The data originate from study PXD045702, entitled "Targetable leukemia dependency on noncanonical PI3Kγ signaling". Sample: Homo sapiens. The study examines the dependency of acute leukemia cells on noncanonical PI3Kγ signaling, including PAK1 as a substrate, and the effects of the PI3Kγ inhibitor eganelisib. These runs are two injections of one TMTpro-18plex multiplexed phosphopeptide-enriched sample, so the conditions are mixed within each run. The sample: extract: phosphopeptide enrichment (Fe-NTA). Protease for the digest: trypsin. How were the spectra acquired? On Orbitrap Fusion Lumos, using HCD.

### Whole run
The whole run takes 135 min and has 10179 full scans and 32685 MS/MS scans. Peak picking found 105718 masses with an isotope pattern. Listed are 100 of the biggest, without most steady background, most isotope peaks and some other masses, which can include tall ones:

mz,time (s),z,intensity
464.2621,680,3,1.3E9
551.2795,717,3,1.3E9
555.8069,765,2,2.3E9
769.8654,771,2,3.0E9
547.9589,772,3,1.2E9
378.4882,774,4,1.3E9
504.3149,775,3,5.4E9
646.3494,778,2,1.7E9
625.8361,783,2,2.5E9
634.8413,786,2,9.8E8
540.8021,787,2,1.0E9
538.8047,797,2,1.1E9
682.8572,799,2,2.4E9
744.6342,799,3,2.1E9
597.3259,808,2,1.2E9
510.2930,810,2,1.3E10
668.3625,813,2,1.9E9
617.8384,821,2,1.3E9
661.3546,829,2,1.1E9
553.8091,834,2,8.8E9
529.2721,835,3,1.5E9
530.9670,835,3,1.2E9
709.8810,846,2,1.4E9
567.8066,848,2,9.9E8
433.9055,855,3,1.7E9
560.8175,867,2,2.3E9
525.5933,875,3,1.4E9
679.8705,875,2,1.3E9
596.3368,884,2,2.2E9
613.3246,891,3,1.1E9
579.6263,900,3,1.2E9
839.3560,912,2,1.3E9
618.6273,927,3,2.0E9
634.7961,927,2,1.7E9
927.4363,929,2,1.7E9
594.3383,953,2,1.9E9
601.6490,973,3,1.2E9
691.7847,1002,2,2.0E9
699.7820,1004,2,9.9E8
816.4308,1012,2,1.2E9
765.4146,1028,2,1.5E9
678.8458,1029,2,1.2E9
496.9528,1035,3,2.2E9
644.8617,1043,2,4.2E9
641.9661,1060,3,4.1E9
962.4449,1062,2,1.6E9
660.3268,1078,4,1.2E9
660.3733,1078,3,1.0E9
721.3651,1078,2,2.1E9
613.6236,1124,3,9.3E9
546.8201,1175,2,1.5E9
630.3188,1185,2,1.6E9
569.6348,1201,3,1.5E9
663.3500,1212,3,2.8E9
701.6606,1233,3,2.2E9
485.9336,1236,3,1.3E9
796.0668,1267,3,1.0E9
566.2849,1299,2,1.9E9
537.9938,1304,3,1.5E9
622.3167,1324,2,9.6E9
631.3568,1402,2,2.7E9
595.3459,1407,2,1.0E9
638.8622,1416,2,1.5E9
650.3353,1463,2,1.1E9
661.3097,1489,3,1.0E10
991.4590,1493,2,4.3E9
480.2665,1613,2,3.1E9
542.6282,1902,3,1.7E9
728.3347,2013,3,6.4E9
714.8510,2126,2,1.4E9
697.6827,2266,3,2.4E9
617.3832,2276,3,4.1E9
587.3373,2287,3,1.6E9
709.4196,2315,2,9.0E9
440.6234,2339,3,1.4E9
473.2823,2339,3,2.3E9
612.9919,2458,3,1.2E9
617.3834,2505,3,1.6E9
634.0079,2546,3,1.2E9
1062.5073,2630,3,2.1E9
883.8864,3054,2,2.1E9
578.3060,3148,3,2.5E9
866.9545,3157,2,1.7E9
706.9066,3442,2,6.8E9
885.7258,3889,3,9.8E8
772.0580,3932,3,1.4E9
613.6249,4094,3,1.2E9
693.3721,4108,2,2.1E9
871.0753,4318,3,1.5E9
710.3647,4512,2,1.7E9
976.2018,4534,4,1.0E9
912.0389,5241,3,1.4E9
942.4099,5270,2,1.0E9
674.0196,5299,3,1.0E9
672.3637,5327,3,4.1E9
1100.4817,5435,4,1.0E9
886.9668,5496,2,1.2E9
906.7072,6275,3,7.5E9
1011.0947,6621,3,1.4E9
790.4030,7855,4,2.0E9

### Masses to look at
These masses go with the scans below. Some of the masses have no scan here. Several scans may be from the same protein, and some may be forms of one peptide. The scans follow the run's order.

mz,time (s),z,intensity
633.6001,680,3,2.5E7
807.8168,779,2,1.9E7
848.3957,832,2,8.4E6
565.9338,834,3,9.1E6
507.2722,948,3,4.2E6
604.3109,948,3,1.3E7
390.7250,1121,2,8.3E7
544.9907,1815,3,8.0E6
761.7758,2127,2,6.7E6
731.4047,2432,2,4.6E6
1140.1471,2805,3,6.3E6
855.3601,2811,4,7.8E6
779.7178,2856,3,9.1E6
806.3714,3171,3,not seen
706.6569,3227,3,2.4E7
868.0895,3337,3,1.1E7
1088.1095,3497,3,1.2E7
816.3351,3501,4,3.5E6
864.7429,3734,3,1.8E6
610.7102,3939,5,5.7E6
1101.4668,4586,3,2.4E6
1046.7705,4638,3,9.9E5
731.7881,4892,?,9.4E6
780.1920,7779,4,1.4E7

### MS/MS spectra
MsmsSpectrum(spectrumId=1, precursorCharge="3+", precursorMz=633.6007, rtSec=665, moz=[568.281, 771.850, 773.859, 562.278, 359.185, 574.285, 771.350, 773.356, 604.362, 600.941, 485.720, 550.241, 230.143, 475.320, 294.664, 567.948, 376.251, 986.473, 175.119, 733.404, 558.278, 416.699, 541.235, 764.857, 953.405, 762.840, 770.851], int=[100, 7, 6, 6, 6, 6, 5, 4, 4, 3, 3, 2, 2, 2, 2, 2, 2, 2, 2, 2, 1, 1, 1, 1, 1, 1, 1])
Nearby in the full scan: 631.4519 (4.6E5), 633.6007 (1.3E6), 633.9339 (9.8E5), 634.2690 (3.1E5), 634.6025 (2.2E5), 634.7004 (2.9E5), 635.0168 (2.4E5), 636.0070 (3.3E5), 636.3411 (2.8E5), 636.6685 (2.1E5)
Ions assigned: y_1 (175.119), y_3++ (230.143), y_4++ (294.664), y_5++ (359.185), b_1 (376.251), y_6++ (416.699), b_2 (475.320), precursor-H3PO4+++ (600.941), b_3 (604.362), b_4 (733.404)
Sequences that fit:
1. (tmtpro)-AVEES(ph)S(ph)DEERQR - 90%

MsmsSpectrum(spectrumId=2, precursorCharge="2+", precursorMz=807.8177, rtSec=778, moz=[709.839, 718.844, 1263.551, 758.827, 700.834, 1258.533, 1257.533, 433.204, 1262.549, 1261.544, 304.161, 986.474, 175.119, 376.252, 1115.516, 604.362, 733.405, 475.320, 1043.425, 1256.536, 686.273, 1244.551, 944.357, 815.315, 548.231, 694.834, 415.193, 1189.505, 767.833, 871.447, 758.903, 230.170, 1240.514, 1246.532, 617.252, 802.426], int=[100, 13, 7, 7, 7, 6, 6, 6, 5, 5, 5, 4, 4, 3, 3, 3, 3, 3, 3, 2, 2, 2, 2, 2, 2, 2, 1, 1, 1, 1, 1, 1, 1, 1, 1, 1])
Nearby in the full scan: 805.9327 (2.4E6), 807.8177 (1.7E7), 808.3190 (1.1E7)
Relative to scan 1, this peptide measures about 284.16 Da lighter. Recurring here: scan 1's b_1, b_2, b_3, b_4 and y_1.
Ions assigned: y_1 (175.119), y_2 (304.161), b_1 (376.252), y_3-H2O (415.193), y_3 (433.204), b_2 (475.320), y_4 (548.231), b_3 (604.362), y_5-H3PO4 (617.252), b_4 (733.405), precursor-H3PO4++ (758.827), b_5-H3PO4 (802.426)
Sequences that fit:
1. (tmtpro)-AVEES(ph)S(ph)DEER - 99%

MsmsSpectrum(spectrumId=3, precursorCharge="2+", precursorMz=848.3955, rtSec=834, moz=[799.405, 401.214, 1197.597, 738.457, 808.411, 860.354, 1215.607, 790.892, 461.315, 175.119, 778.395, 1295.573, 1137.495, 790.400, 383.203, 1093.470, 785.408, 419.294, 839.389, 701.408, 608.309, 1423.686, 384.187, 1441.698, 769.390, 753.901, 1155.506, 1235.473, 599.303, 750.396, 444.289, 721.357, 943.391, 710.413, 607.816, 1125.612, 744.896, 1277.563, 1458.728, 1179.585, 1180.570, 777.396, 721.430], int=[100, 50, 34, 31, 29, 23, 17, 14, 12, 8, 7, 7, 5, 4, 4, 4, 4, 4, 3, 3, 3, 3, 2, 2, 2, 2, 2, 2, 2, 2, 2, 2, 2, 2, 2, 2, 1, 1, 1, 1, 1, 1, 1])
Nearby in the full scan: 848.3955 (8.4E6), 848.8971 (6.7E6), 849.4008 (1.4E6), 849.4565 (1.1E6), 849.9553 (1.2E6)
Ions assigned: y_1 (175.119), y_3-H2O (383.203), y_3-NH3 (384.187), y_3 (401.214), b_1 (461.315), b_8-H3PO4++ (599.303), b_4-H3PO4 (738.457), precursor-H3PO4++ (799.405), precursor-H2O++ (839.389), y_7 (860.354), y_8-H3PO4 (943.391), y_10-H3PO4 (1137.495), b_8-H3PO4 (1197.597), y_10 (1235.473), b_8-H2O (1277.563), b_8 (1295.573), b_10-H3PO4 (1423.686)
Sequences that fit:
1. (tmtpro)-RPPT(ph)PC(cam)SDPER - 99%

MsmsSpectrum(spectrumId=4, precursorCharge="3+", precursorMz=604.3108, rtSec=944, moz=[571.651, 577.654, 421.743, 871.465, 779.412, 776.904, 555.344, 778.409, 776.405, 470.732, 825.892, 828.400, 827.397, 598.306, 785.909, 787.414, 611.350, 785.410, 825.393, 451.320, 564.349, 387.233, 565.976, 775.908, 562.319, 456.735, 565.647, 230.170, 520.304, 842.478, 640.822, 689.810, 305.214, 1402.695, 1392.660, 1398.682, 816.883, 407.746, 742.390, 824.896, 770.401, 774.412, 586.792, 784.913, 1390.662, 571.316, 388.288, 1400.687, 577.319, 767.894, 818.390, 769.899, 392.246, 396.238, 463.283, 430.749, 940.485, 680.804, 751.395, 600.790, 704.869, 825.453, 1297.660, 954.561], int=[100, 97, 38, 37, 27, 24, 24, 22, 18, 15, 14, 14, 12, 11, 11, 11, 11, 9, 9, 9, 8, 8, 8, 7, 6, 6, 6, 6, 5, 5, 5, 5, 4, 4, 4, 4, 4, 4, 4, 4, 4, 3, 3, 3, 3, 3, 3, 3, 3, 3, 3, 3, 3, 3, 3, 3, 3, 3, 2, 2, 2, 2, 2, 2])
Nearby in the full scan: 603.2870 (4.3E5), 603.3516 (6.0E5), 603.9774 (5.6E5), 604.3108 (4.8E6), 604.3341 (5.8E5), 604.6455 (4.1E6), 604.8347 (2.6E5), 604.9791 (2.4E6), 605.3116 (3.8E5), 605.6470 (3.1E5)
Ions assigned: none
Sequences that fit: none found

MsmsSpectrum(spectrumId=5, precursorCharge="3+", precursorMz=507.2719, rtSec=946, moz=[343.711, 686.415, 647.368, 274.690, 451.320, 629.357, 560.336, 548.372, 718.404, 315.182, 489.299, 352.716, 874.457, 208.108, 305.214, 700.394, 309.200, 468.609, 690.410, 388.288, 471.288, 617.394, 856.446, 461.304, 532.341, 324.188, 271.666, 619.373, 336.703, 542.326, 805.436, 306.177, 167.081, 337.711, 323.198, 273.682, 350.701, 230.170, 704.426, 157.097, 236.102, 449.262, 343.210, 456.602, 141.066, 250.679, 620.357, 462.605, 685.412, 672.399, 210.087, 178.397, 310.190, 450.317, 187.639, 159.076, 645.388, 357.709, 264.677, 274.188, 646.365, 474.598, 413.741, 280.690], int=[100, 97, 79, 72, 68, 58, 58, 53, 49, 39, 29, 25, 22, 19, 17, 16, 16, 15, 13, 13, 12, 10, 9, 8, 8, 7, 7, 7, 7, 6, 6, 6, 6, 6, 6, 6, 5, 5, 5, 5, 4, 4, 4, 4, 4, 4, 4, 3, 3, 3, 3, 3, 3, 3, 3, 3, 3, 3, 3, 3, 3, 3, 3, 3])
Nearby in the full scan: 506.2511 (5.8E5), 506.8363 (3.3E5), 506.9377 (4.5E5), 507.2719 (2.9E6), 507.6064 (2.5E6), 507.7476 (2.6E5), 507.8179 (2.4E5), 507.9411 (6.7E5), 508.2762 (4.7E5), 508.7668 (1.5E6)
Ions assigned: SA-H2O internal (141.066), SA internal (159.076), y_2++ (274.690), whole tag (305.214), y_3-H3PO4++ (309.200), y_4-H3PO4++ (352.716), y_1 (451.320), a_2 (461.304), b_2-H2O (471.288), b_2 (489.299), a_3 (532.341), b_3-H2O (542.326), y_2 (548.372), b_3 (560.336), y_3-H3PO4 (617.394), a_4 (619.373), b_4-H2O (629.357), b_4 (647.368), a_5 (690.410), b_5-H2O (700.394), y_4-H3PO4 (704.426), b_5 (718.404), b_6 (805.436), b_7-H3PO4 (874.457)
Sequences that fit:
1. (tmtpro)-PSASASS(ph)PK(tmtpro) - 99%

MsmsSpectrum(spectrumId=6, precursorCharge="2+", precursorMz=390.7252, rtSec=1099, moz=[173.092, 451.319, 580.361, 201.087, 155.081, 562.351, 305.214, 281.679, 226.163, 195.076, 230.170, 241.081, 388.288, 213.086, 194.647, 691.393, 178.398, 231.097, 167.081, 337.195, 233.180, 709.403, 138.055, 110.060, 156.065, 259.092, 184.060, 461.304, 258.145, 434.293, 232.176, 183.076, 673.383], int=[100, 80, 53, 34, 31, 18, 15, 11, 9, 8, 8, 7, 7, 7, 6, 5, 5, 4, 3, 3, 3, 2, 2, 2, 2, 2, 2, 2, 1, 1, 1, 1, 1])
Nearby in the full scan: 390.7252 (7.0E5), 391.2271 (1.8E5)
Ions assigned: none
Sequences that fit: none found

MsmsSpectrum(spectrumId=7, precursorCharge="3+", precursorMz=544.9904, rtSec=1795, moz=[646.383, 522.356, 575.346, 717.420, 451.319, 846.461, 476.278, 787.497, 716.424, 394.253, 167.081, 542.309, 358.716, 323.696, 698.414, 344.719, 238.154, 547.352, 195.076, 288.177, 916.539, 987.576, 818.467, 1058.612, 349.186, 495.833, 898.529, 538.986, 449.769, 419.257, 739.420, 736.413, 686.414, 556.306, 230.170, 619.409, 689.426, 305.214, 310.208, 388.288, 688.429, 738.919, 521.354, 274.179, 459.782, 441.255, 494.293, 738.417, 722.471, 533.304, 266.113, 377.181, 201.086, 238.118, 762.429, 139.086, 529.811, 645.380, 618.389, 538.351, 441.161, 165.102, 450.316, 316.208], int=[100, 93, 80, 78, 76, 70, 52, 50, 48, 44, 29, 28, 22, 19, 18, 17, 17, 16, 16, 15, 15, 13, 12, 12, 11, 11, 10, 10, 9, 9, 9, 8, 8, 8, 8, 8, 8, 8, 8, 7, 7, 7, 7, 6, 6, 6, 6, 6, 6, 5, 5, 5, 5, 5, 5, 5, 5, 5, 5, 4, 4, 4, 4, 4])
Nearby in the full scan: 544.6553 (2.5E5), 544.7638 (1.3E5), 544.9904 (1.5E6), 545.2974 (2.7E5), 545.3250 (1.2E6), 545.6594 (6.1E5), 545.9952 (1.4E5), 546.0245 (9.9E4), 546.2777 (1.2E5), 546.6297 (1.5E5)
Ions assigned: S(-h2o)P-CO internal (139.086), S(-h2o)P internal (167.081), AE internal (201.086), S(-h2o)PA internal (238.118), whole tag (305.214), y_3++ (310.208), y_4++ (344.719), y_5++ (394.253), b_1 (419.257), y_6-H2O++ (449.769), y_1 (451.319), b_2 (476.278), y_7++ (494.293), y_2 (522.356), y_8++ (529.811), precursor-H2O+++ (538.986), a_3 (547.352), b_3 (575.346), a_4 (618.389), y_3 (619.409), b_4 (646.383), y_4 (688.429), a_5 (689.426), b_5 (717.420), y_5 (787.497), a_6 (818.467), b_6 (846.461), y_6-H2O (898.529), y_6 (916.539), y_7 (987.576), y_8 (1058.612)
Sequences that fit:
1. (tmtpro)-NGVAAEVS(-h2o)PAK(tmtpro) - 90%

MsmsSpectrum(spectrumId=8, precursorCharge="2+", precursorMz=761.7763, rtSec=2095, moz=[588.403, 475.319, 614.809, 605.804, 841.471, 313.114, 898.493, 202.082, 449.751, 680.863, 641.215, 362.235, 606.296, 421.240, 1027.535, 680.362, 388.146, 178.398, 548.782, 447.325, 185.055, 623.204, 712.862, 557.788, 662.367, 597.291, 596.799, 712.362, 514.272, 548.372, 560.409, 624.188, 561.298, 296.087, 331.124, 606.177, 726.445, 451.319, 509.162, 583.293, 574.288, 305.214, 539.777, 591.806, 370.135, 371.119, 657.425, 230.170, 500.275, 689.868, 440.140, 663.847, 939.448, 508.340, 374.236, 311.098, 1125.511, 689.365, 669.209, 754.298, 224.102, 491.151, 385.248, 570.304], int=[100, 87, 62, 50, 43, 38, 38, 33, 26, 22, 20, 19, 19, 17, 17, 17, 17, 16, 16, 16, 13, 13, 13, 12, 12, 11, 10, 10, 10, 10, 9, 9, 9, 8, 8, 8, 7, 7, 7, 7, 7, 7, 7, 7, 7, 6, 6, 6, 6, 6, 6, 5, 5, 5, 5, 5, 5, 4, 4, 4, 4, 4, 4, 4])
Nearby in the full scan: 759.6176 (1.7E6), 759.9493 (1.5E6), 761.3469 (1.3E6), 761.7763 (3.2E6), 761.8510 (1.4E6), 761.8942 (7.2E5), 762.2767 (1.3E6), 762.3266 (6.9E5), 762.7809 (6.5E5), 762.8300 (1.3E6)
Ions assigned: y_2-H3PO4 (202.082), whole tag (305.214), y_3-H3PO4 (331.124), b_1 (362.235), y_4-H3PO4 (388.146), a_2 (447.325), b_2 (475.319), a_3 (560.409), b_3 (588.403), b_4-H3PO4 (657.425), b_6-H3PO4 (939.448), b_8-H3PO4 (1125.511)
Sequences that fit:
1. (tmtpro)-GIIS(ph)S(ph)DGES(ph)N - 98%

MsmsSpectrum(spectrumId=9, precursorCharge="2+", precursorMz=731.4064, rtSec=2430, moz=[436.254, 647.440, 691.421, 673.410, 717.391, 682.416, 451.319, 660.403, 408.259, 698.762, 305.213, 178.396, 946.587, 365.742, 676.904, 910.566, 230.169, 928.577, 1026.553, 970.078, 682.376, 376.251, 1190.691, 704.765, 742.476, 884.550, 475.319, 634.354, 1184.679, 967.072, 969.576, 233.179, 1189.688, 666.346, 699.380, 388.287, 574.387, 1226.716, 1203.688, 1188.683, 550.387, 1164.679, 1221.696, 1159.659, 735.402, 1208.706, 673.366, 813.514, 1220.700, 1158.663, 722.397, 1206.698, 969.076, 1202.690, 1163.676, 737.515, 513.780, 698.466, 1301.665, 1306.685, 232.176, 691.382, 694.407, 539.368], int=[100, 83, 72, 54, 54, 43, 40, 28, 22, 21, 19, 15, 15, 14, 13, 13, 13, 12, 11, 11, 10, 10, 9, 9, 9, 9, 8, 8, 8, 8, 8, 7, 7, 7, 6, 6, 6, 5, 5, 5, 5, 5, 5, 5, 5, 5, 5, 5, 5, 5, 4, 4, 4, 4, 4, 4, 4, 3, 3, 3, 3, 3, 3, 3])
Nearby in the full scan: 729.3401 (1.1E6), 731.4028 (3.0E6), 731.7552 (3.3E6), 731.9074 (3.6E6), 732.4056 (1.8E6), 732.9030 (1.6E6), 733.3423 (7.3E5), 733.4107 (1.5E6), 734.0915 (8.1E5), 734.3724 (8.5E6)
Ions assigned: whole tag (305.213), y_4-H3PO4++ (365.742), a_1 (408.259), b_1 (436.254), y_1 (451.319), y_6++ (513.780), y_2 (550.387), b_3 (634.354), y_3 (647.440), precursor-H3PO4++ (682.416), b_4-H3PO4 (717.391), precursor-H2O++ (722.397), y_6-H3PO4 (928.577), y_6 (1026.553)
Sequences that fit:
1. (tmtpro)-MPTT(ph)PVK(tmtpro) - 95%

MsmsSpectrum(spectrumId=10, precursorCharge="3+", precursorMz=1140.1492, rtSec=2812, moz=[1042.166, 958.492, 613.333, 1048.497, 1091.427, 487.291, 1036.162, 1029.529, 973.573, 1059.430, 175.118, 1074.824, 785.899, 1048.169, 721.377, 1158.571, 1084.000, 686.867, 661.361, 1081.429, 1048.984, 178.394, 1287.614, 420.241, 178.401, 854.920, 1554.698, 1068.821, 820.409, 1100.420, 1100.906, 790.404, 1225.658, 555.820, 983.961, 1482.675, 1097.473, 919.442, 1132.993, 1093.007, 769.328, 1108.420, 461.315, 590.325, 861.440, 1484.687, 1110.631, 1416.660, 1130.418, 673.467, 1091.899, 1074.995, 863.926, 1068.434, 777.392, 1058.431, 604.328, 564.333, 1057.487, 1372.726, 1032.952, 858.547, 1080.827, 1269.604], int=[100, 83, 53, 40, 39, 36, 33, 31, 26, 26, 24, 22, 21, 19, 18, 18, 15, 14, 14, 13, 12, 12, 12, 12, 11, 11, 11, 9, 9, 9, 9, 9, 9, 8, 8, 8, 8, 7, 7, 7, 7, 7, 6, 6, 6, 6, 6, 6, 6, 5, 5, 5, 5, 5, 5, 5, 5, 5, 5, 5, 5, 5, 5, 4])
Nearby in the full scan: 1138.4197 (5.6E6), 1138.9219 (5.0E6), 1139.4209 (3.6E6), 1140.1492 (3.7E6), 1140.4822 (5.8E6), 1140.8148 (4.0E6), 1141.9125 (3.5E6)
Ions assigned: y_1 (175.118), b_1 (461.315), b_6++ (487.291), b_7++ (555.820), y_6 (590.325), b_8-H2O++ (604.328), b_8++ (613.333), y_7 (661.361), b_3 (673.467), b_9++ (686.867), b_10-H3PO4++ (721.377), b_11-H3PO4++ (785.899), y_8 (790.404), b_5 (858.547), y_9 (861.440), y_10 (958.492), b_6 (973.573), y_11 (1029.529), b_7 (1110.631), y_12 (1158.571), b_8 (1225.658), y_13-H2O (1269.604), y_13 (1287.614), b_9 (1372.726), y_14 (1416.660)
Sequences that fit:
1. (tmtpro)-RVIGQDHDFS(ph)ES(ph)S(ph)EEEAPAEASSGALR - 99%

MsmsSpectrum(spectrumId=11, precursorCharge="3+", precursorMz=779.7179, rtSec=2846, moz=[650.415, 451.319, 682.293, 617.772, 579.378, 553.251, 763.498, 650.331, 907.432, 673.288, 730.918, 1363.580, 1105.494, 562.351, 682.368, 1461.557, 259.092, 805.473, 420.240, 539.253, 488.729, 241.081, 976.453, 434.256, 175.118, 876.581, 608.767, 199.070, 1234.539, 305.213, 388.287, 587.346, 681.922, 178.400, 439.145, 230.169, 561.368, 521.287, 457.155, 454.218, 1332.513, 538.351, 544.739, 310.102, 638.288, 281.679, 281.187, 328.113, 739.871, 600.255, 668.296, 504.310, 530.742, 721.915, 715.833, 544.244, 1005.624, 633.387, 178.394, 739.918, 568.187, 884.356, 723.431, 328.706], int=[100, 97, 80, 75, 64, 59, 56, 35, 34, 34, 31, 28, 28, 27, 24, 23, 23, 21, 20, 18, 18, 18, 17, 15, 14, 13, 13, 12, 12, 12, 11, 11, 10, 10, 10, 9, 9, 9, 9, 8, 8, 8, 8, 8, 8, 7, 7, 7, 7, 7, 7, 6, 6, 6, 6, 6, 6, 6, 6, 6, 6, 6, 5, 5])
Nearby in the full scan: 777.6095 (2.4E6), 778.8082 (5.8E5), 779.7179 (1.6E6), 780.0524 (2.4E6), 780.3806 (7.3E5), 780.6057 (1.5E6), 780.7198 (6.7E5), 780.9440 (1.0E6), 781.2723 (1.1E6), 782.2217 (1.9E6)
Ions assigned: EE-H2O internal (241.081), EE internal (259.092), y_2-NH3++ (281.679), whole tag (305.213), b_1 (434.256), y_1 (451.319), b_2 (521.287), y_2-H2O (561.368), y_2-NH3 (562.351), y_2 (579.378), y_3-NH3 (633.387), b_3 (650.331), y_3 (650.415), y_4 (763.498), y_5 (876.581), b_5 (907.432), b_6-H3PO4 (976.453), y_6 (1005.624), b_7-H3PO4 (1105.494), b_8-H3PO4 (1234.539), b_8 (1332.513), b_9-H3PO4 (1363.580), b_9 (1461.557)
Sequences that fit:
1. (tmtpro)-ESEQES(ph)EEEILAQK(tmtpro) - 99%

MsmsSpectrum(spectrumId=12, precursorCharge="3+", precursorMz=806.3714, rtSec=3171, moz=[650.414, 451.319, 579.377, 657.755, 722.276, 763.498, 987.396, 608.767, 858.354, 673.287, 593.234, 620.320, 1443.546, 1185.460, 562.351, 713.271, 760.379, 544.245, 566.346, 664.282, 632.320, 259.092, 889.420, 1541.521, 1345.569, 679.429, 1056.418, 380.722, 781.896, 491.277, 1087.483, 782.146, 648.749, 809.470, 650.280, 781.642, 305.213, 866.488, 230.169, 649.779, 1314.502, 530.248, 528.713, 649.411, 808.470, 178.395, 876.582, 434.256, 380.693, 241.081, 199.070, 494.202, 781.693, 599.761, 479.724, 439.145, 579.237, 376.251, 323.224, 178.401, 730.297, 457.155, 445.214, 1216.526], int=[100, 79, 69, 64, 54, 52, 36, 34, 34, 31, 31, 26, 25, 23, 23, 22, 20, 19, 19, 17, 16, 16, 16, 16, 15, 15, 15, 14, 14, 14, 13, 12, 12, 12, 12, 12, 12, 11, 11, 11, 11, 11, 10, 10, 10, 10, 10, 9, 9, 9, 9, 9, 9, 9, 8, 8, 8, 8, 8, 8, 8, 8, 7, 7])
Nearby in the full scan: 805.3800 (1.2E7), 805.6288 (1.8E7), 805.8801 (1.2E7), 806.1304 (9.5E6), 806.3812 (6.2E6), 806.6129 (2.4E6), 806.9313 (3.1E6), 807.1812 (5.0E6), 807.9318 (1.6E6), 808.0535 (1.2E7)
Compared with scan 11, this peptide measures about 79.96 Da heavier. The peaks in common include that scan's b_1, y_1, y_2, y_3, y_4 and y_5. Shifted by that mass: scan 11's b_3 to 730.297, b_5 to 987.396, b_9 to 1541.521.
Ions assigned: EE-H2O internal (241.081), EE internal (259.092), whole tag (305.213), b_1 (434.256), y_1 (451.319), y_2-NH3 (562.351), y_2 (579.377), b_3-H3PO4 (632.320), y_3 (650.414), b_3 (730.297), b_4-H3PO4 (760.379), y_4 (763.498), b_4 (858.354), y_5 (876.582), b_5-H3PO4 (889.420), b_5 (987.396), b_6-H3PO4 (1056.418), b_7-H3PO4 (1185.460), b_8-H3PO4 (1314.502), b_9-H3PO4 (1443.546), b_9 (1541.521)
Sequences that fit:
1. (tmtpro)-ES(ph)EQES(ph)EEEILAQK(tmtpro) - 99%

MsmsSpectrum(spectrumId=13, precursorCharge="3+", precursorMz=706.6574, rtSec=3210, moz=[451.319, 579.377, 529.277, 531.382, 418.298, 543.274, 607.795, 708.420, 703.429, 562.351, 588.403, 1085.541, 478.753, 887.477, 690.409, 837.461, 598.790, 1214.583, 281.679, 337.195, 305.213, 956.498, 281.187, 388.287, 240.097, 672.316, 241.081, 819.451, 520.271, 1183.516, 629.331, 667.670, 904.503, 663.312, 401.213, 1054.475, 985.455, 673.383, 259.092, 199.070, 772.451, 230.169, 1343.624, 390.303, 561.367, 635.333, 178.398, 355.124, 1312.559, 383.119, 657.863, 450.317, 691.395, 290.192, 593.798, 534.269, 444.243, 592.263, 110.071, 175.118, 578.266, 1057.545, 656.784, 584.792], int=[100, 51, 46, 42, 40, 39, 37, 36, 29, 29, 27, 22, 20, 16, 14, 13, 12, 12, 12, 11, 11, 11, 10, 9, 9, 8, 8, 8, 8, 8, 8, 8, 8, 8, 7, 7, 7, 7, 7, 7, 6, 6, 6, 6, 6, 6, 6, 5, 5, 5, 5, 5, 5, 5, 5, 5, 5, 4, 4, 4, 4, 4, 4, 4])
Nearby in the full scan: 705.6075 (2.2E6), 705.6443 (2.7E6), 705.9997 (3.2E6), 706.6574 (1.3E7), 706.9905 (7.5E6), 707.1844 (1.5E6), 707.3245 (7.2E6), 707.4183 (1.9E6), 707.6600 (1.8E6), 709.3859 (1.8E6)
Ions assigned: EE-H2O internal (241.081), EE internal (259.092), y_2-NH3++ (281.679), y_2++ (290.192), whole tag (305.213), a_1 (390.303), b_1 (418.298), y_1 (451.319), b_2 (531.382), y_2-H2O (561.367), y_2-NH3 (562.351), y_2 (579.377), b_3 (588.403), y_3-H2O (690.409), y_3-NH3 (691.395), b_4 (703.429), y_3 (708.420), b_5-H3PO4 (772.451), y_4-H2O (819.451), y_4 (837.461), b_6-H3PO4 (887.477), b_6 (985.455), b_7-H3PO4 (1054.475), b_8-H3PO4 (1183.516), b_9-H3PO4 (1312.559)
Sequences that fit:
1. (tmtpro)-LLGDS(ph)DS(ph)EEEQK(tmtpro) - 99%

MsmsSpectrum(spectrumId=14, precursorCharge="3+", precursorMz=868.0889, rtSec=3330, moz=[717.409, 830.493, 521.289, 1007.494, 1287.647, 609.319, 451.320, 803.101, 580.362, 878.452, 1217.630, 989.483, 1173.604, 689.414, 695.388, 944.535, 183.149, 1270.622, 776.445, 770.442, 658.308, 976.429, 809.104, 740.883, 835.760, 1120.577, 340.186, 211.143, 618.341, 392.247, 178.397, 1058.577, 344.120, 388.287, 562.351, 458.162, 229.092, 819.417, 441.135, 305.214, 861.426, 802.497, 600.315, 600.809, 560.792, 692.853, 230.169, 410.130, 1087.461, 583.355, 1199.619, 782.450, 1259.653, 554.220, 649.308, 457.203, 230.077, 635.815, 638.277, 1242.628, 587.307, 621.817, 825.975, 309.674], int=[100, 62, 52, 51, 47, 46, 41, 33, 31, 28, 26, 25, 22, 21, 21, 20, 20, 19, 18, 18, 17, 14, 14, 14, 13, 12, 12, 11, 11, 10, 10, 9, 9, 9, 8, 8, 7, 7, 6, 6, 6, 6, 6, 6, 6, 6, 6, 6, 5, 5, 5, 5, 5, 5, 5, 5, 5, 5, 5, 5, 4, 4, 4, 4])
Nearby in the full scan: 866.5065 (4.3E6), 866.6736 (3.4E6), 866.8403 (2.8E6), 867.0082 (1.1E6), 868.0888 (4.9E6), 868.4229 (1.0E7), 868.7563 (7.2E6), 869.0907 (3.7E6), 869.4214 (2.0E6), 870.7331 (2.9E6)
Ions assigned: PL-CO internal (183.149), PL internal (211.143), NN internal (229.092), ND internal (230.077), whole tag (305.214), PLE internal (340.186), NND internal (344.120), b_1 (392.247), LES(ph) internal (410.130), y_1 (451.320), INND internal (457.203), NNDN internal (458.162), b_2 (521.289), y_7-H3PO4++ (560.792), y_2-H2O (562.351), y_2 (580.362), y_8-H3PO4++ (609.319), b_3 (618.341), y_8-H2O++ (649.308), y_8++ (658.308), a_4 (689.414), y_3 (695.388), b_4 (717.409), a_5 (802.497), b_5 (830.493), y_5-H3PO4 (878.452), b_6 (944.535), y_5 (976.429), y_6-H3PO4 (1007.494), b_7 (1058.577), y_6-H2O (1087.461), y_7-H3PO4 (1120.577), b_8 (1173.604), y_8-H3PO4 (1217.630), a_9 (1259.653), b_9-NH3 (1270.622), b_9 (1287.647)
Sequences that fit:
1. (tmtpro)-SEPVINNDNPLES(ph)NDEK(tmtpro) - 99%

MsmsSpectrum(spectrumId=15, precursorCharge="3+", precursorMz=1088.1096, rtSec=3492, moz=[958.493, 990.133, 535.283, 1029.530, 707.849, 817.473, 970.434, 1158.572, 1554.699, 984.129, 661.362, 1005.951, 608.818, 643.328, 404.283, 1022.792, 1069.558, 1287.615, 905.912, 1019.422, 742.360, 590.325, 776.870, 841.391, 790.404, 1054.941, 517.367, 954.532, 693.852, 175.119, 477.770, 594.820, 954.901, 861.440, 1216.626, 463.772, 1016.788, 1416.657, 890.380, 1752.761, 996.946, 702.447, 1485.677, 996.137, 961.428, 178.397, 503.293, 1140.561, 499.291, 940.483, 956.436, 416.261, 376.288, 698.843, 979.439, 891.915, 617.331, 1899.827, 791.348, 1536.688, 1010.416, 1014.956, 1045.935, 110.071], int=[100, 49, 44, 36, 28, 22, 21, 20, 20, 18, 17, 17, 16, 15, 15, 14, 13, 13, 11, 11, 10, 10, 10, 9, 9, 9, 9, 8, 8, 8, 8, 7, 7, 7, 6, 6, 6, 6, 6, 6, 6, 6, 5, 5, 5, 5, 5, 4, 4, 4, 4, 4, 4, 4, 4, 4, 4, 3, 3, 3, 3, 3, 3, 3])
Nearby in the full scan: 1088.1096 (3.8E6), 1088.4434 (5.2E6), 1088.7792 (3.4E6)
Against scan 10, this peptide measures about 156.12 Da lighter. The peaks in common include that scan's y_7, y_8, y_9, y_10, y_11, y_12, y_13 and y_14. Moved by the same mass, divided by the ion's charge: scan 10's b_7 to 954.532 (b_6 here), b_7++ to 477.770 (b_6++ here), b_8 to 1069.558 (b_7 here), b_8++ to 535.283 (b_7++ here), b_9 to 1216.626 (b_8 here).
Ions assigned: immonium H (110.071), y_1 (175.119), a_1 (376.288), b_1 (404.283), y_4 (416.261), b_6++ (477.770), y_5 (503.293), b_2 (517.367), b_7++ (535.283), y_6 (590.325), b_8++ (608.818), b_9-H3PO4++ (643.328), y_7 (661.362), b_4 (702.447), b_10-H3PO4++ (707.849), y_8 (790.404), b_11-H3PO4++ (791.348), b_5 (817.473), y_9 (861.440), y_10-H2O (940.483), b_6 (954.532), y_10 (958.493), y_11 (1029.530), b_7 (1069.558), y_12-H2O (1140.561), y_12 (1158.572), b_8 (1216.626), y_13 (1287.615), y_14 (1416.657), y_15-H3PO4 (1485.677)
Sequences that fit:
1. (tmtpro)-VIGQDHDFS(ph)ES(ph)S(ph)EEEAPAEASSGALR - 99%

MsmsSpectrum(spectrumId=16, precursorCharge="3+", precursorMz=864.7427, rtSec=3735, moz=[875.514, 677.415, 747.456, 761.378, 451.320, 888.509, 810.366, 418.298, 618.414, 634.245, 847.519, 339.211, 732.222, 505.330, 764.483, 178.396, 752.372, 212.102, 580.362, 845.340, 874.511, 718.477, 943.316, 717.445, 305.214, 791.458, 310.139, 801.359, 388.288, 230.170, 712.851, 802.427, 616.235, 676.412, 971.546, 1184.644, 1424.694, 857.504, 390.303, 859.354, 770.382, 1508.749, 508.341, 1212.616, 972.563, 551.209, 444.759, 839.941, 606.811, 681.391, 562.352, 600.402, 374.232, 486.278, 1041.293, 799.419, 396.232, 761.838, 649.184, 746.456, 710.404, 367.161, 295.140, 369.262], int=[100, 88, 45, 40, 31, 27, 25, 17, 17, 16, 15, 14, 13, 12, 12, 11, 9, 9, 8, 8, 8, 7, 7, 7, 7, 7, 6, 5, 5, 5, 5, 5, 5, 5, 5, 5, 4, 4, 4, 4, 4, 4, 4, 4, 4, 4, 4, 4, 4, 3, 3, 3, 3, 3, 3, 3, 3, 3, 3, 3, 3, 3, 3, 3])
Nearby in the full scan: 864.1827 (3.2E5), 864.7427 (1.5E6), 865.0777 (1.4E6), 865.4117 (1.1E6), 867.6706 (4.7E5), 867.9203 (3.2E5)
Ions assigned: none
Sequences that fit: unidentified

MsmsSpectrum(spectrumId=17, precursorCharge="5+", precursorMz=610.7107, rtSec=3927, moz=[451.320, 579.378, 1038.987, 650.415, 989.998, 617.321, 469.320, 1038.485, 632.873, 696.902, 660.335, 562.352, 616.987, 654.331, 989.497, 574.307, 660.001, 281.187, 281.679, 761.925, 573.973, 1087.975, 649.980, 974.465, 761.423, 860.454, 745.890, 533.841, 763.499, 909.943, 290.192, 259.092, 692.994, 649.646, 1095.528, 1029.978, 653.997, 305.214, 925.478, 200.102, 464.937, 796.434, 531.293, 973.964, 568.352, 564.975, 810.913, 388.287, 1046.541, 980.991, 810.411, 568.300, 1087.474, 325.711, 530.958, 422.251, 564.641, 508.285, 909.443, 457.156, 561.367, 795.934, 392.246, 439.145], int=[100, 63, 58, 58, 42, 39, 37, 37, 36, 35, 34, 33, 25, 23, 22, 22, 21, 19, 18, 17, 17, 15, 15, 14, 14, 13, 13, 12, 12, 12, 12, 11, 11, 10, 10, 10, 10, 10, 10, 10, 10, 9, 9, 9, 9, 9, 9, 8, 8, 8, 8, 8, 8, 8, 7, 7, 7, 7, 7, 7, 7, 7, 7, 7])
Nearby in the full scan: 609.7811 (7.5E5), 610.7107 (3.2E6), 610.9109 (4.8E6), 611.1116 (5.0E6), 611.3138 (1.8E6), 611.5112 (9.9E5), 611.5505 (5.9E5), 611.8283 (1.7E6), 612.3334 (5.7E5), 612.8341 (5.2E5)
Relative to scan 12, the neutral mass is about 632.42 Da heavier. The peaks in common include scan 12's y_1, y_2, y_3 and y_4.
Ions assigned: AQ internal (200.102), EE internal (259.092), y_2-NH3++ (281.679), y_2++ (290.192), whole tag (305.214), y_3++ (325.711), b_1 (392.246), y_1 (451.320), b_3++ (469.320), b_4++ (533.841), y_2-H2O (561.367), y_2-NH3 (562.352), b_5-H3PO4++ (568.352), y_2 (579.378), b_6-H3PO4++ (632.873), y_3 (650.415), b_7-H3PO4++ (696.902), b_7++ (745.890), b_8-H3PO4++ (761.423), b_8-H3PO4++ iso1 (761.925), y_4 (763.499), b_8++ (810.411), b_8++ iso1 (810.913), b_10-H3PO4++ (909.443), b_10-H3PO4++ iso1 (909.943), b_11-H3PO4++ (973.964), b_11-H3PO4++ iso1 (974.465), b_12-H3PO4++ (1038.485), b_12-H3PO4++ iso1 (1038.987), b_12++ (1087.474), b_12++ iso1 (1087.975)
Sequences that fit:
1. (tmtpro)-SLK(tmtpro)ES(ph)EQES(ph)EEEILAQK(tmtpro) - 99%

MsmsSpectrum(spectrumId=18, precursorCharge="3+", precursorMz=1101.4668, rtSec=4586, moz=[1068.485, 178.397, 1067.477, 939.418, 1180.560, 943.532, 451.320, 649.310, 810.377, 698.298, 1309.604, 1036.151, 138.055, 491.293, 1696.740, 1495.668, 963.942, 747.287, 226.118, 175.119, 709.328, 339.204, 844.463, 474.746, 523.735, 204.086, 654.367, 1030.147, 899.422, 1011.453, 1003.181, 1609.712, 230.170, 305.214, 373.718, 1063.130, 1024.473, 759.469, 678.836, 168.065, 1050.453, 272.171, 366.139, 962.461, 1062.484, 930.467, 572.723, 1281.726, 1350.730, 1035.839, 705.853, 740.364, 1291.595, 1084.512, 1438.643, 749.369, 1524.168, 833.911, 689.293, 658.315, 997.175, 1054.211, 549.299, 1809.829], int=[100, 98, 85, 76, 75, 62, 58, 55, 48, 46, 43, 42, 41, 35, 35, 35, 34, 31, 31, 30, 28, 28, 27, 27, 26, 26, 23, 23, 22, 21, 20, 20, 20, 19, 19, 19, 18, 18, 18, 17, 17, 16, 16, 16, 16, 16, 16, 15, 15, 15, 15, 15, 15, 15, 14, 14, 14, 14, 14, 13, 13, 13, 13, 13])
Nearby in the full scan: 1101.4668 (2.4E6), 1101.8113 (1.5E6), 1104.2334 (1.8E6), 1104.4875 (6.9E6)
Ions assigned: y_1 (175.119), whole tag (305.214), b_3-H3PO4++ (339.204), b_6-H3PO4++ (523.735), y_5 (549.299), b_6++ (572.723), b_9-H3PO4++ (698.298), y_6 (709.328), b_9++ (747.287), y_7 (810.377), y_8 (939.418), y_9-NH3 (1050.453), y_9 (1067.477), y_9 iso1 (1068.485), y_10 (1180.560), y_11-H2O (1291.595), y_11 (1309.604), y_12 (1438.643), y_13 (1495.668), y_14 (1609.712), y_15 (1696.740), y_16 (1809.829)
Sequences that fit:
1. (tmtpro)-RFS(ph)SS(ph)DFSDLSNGEELQETC(cam)SSSLR - 50%
2. (tmtpro)-RFS(ph)S(ph)SDFSDLSNGEELQETC(cam)SSSLR - 40%
3. (tmtpro)-RFSS(ph)S(ph)DFSDLSNGEELQETC(cam)SSSLR - 10%
Same sequence; the site is what is uncertain.

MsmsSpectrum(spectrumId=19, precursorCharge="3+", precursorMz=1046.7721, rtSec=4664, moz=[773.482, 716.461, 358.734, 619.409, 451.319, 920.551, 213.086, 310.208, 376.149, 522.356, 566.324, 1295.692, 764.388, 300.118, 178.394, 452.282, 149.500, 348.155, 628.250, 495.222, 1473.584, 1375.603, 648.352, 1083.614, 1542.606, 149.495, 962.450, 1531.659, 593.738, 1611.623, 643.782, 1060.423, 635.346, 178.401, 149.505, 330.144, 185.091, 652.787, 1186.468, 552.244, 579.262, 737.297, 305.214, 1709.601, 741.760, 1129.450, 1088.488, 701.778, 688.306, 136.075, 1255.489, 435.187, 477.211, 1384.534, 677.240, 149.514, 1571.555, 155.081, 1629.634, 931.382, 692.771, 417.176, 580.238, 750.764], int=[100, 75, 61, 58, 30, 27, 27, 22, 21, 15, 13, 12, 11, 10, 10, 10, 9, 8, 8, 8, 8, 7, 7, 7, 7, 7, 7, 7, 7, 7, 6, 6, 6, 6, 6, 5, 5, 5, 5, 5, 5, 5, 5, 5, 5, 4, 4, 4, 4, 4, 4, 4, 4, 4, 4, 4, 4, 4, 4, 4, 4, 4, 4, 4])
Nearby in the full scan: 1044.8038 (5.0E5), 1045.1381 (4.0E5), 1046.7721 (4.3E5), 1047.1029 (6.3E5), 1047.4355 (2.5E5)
Ions assigned: immonium Y (136.075), GP internal (155.081), SP internal (185.091), PD internal (213.086), SPD internal (300.118), whole tag (305.214), y_3++ (310.208), y_4++ (358.734), PDY internal (376.149), y_1 (451.319), b_1 (452.282), y_2 (522.356), b_2 (566.324), PDYFG internal (580.238), y_3 (619.409), b_3-H3PO4 (635.346), y_9++ (648.352), y_4 (716.461), b_4-H3PO4 (764.388), y_5 (773.482), y_6 (920.551), b_5-H3PO4 (931.382), b_6-H3PO4 (1060.423), y_7 (1083.614), y_9 (1295.692), b_11-H3PO4 (1571.555)
Sequences that fit:
1. (tmtpro)-FNS(ph)ES(ph)ESGS(ph)EASSPDYFGPPAK(tmtpro) - 45%
2. (tmtpro)-FNS(ph)ES(ph)ES(ph)GSEASSPDYFGPPAK(tmtpro) - 35%
3. (tmtpro)-FNS(ph)ESES(ph)GS(ph)EASSPDYFGPPAK(tmtpro) - 10%
4. (tmtpro)-FNS(ph)ES(ph)ESGSEASS(ph)PDYFGPPAK(tmtpro) - 5%
Same sequence; the site is what is uncertain.

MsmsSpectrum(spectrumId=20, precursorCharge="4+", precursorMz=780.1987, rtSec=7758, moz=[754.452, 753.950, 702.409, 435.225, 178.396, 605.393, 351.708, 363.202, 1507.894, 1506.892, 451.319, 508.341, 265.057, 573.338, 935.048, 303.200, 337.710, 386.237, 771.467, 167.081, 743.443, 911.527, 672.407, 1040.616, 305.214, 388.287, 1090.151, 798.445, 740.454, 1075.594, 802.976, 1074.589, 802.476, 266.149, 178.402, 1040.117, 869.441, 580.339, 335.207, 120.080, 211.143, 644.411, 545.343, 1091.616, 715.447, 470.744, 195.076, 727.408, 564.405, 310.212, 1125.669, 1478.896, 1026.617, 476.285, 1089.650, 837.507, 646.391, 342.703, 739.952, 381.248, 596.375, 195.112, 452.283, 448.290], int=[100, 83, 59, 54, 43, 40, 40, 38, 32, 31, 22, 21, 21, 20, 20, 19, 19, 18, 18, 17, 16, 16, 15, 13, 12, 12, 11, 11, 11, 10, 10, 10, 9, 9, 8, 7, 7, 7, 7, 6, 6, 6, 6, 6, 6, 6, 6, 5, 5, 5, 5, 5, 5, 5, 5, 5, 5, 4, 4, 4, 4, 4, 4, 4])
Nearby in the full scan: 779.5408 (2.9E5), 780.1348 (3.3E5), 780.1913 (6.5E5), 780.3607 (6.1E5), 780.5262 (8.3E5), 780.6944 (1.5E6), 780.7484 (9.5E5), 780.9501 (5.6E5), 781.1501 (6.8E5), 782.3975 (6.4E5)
Ions assigned: immonium F (120.080), PP internal (195.112), PL internal (211.143), PS(ph) internal (265.057), PPA internal (266.149), y_3++ (303.200), whole tag (305.214), PLV internal (310.212), y_4-H3PO4++ (337.710), PPPA internal (363.202), APLV internal (381.248), y_5-H3PO4++ (386.237), y_5++ (435.225), y_1 (451.319), b_1 (452.283), y_6++ (470.744), PPAPL internal (476.285), y_2 (508.341), PPPAPL internal (573.338), b_3 (580.339), YK(tmtpro) internal (596.375), y_3 (605.393), b_4 (727.408), b_8++ (753.950), b_8++ iso1 (754.452), y_5-H3PO4 (771.467), b_5 (798.445), b_9++ (802.476), b_9++ iso1 (802.976), y_5 (869.441), b_6 (911.527), b_12++ (935.048), b_14++ (1040.117), b_14++ iso1 (1040.616), b_7 (1074.589), b_7 iso1 (1075.594), b_15++ (1089.650), b_15++ iso1 (1090.151), a_8 (1478.896), b_8 (1506.892), b_8 iso1 (1507.894)
Sequences that fit:
1. (tmtpro)-FGAFALYK(tmtpro)PPPAPLVAPS(ph)PGK(tmtpro) - 99%

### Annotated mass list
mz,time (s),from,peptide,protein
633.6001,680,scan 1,(tmtpro)-AVEES(ph)S(ph)DEERQR,HIRIP3
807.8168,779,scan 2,(tmtpro)-AVEES(ph)S(ph)DEER,HIRIP3
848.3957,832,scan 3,(tmtpro)-RPPT(ph)PC(cam)SDPER,HIRIP3
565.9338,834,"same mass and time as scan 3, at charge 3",(tmtpro)-RPPT(ph)PC(cam)SDPER,HIRIP3
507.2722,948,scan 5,(tmtpro)-PSASASS(ph)PK(tmtpro),CBX6
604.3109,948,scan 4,not assigned,-
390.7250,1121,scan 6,not assigned,-
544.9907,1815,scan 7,(tmtpro)-NGVAAEVS(-h2o)PAK(tmtpro),HIRIP3
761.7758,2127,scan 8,(tmtpro)-GIIS(ph)S(ph)DGES(ph)N,HIRIP3
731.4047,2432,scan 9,(tmtpro)-MPTT(ph)PVK(tmtpro),TBC1D22A
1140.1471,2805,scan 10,(tmtpro)-RVIGQDHDFS(ph)ES(ph)S(ph)EEEAPAEASSGALR,SP100
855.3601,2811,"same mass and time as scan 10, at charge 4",(tmtpro)-RVIGQDHDFS(ph)ES(ph)S(ph)EEEAPAEASSGALR,SP100
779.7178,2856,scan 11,(tmtpro)-ESEQES(ph)EEEILAQK(tmtpro),HIRIP3
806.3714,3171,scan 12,(tmtpro)-ES(ph)EQES(ph)EEEILAQK(tmtpro),HIRIP3
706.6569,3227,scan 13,(tmtpro)-LLGDS(ph)DS(ph)EEEQK(tmtpro),HIRIP3
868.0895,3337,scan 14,(tmtpro)-SEPVINNDNPLES(ph)NDEK(tmtpro),SP100
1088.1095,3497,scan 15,(tmtpro)-VIGQDHDFS(ph)ES(ph)S(ph)EEEAPAEASSGALR,SP100
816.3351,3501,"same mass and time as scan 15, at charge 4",(tmtpro)-VIGQDHDFS(ph)ES(ph)S(ph)EEEAPAEASSGALR,SP100
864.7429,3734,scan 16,not assigned,-
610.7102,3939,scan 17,(tmtpro)-SLK(tmtpro)ES(ph)EQES(ph)EEEILAQK(tmtpro),HIRIP3
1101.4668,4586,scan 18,(tmtpro)-RFS(ph)SS(ph)DFSDLSNGEELQETC(cam)SSSLR (site uncertain),SP100
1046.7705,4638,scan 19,(tmtpro)-FNS(ph)ES(ph)ESGS(ph)EASSPDYFGPPAK(tmtpro) (site uncertain),HIRIP3
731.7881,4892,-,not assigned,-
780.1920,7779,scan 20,(tmtpro)-FGAFALYK(tmtpro)PPPAPLVAPS(ph)PGK(tmtpro),CBX6

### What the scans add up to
- Scans 1, 2, 3, 7, 8, 11, 12, 13, 17 and 19: 9 peptides of HIRA-interacting protein 3 (HIRIP3, Q9BW71). These scans cover residues 81-91, 96-128, 138-149, 219-235, 285-296 and 547-556 of its 556 residues.
- Scans 5 and 20: 2 peptides of Chromobox protein homolog 6 (CBX6, O95503). These scans cover residues 101-109 and 229-249 of its 412 residues.
- Scans 10, 14, 15 and 18: 4 peptides of Nuclear autoantigen Sp-100 (SP100, P23497). These scans cover residues 350-366, 398-424 and 449-473 of its 879 residues.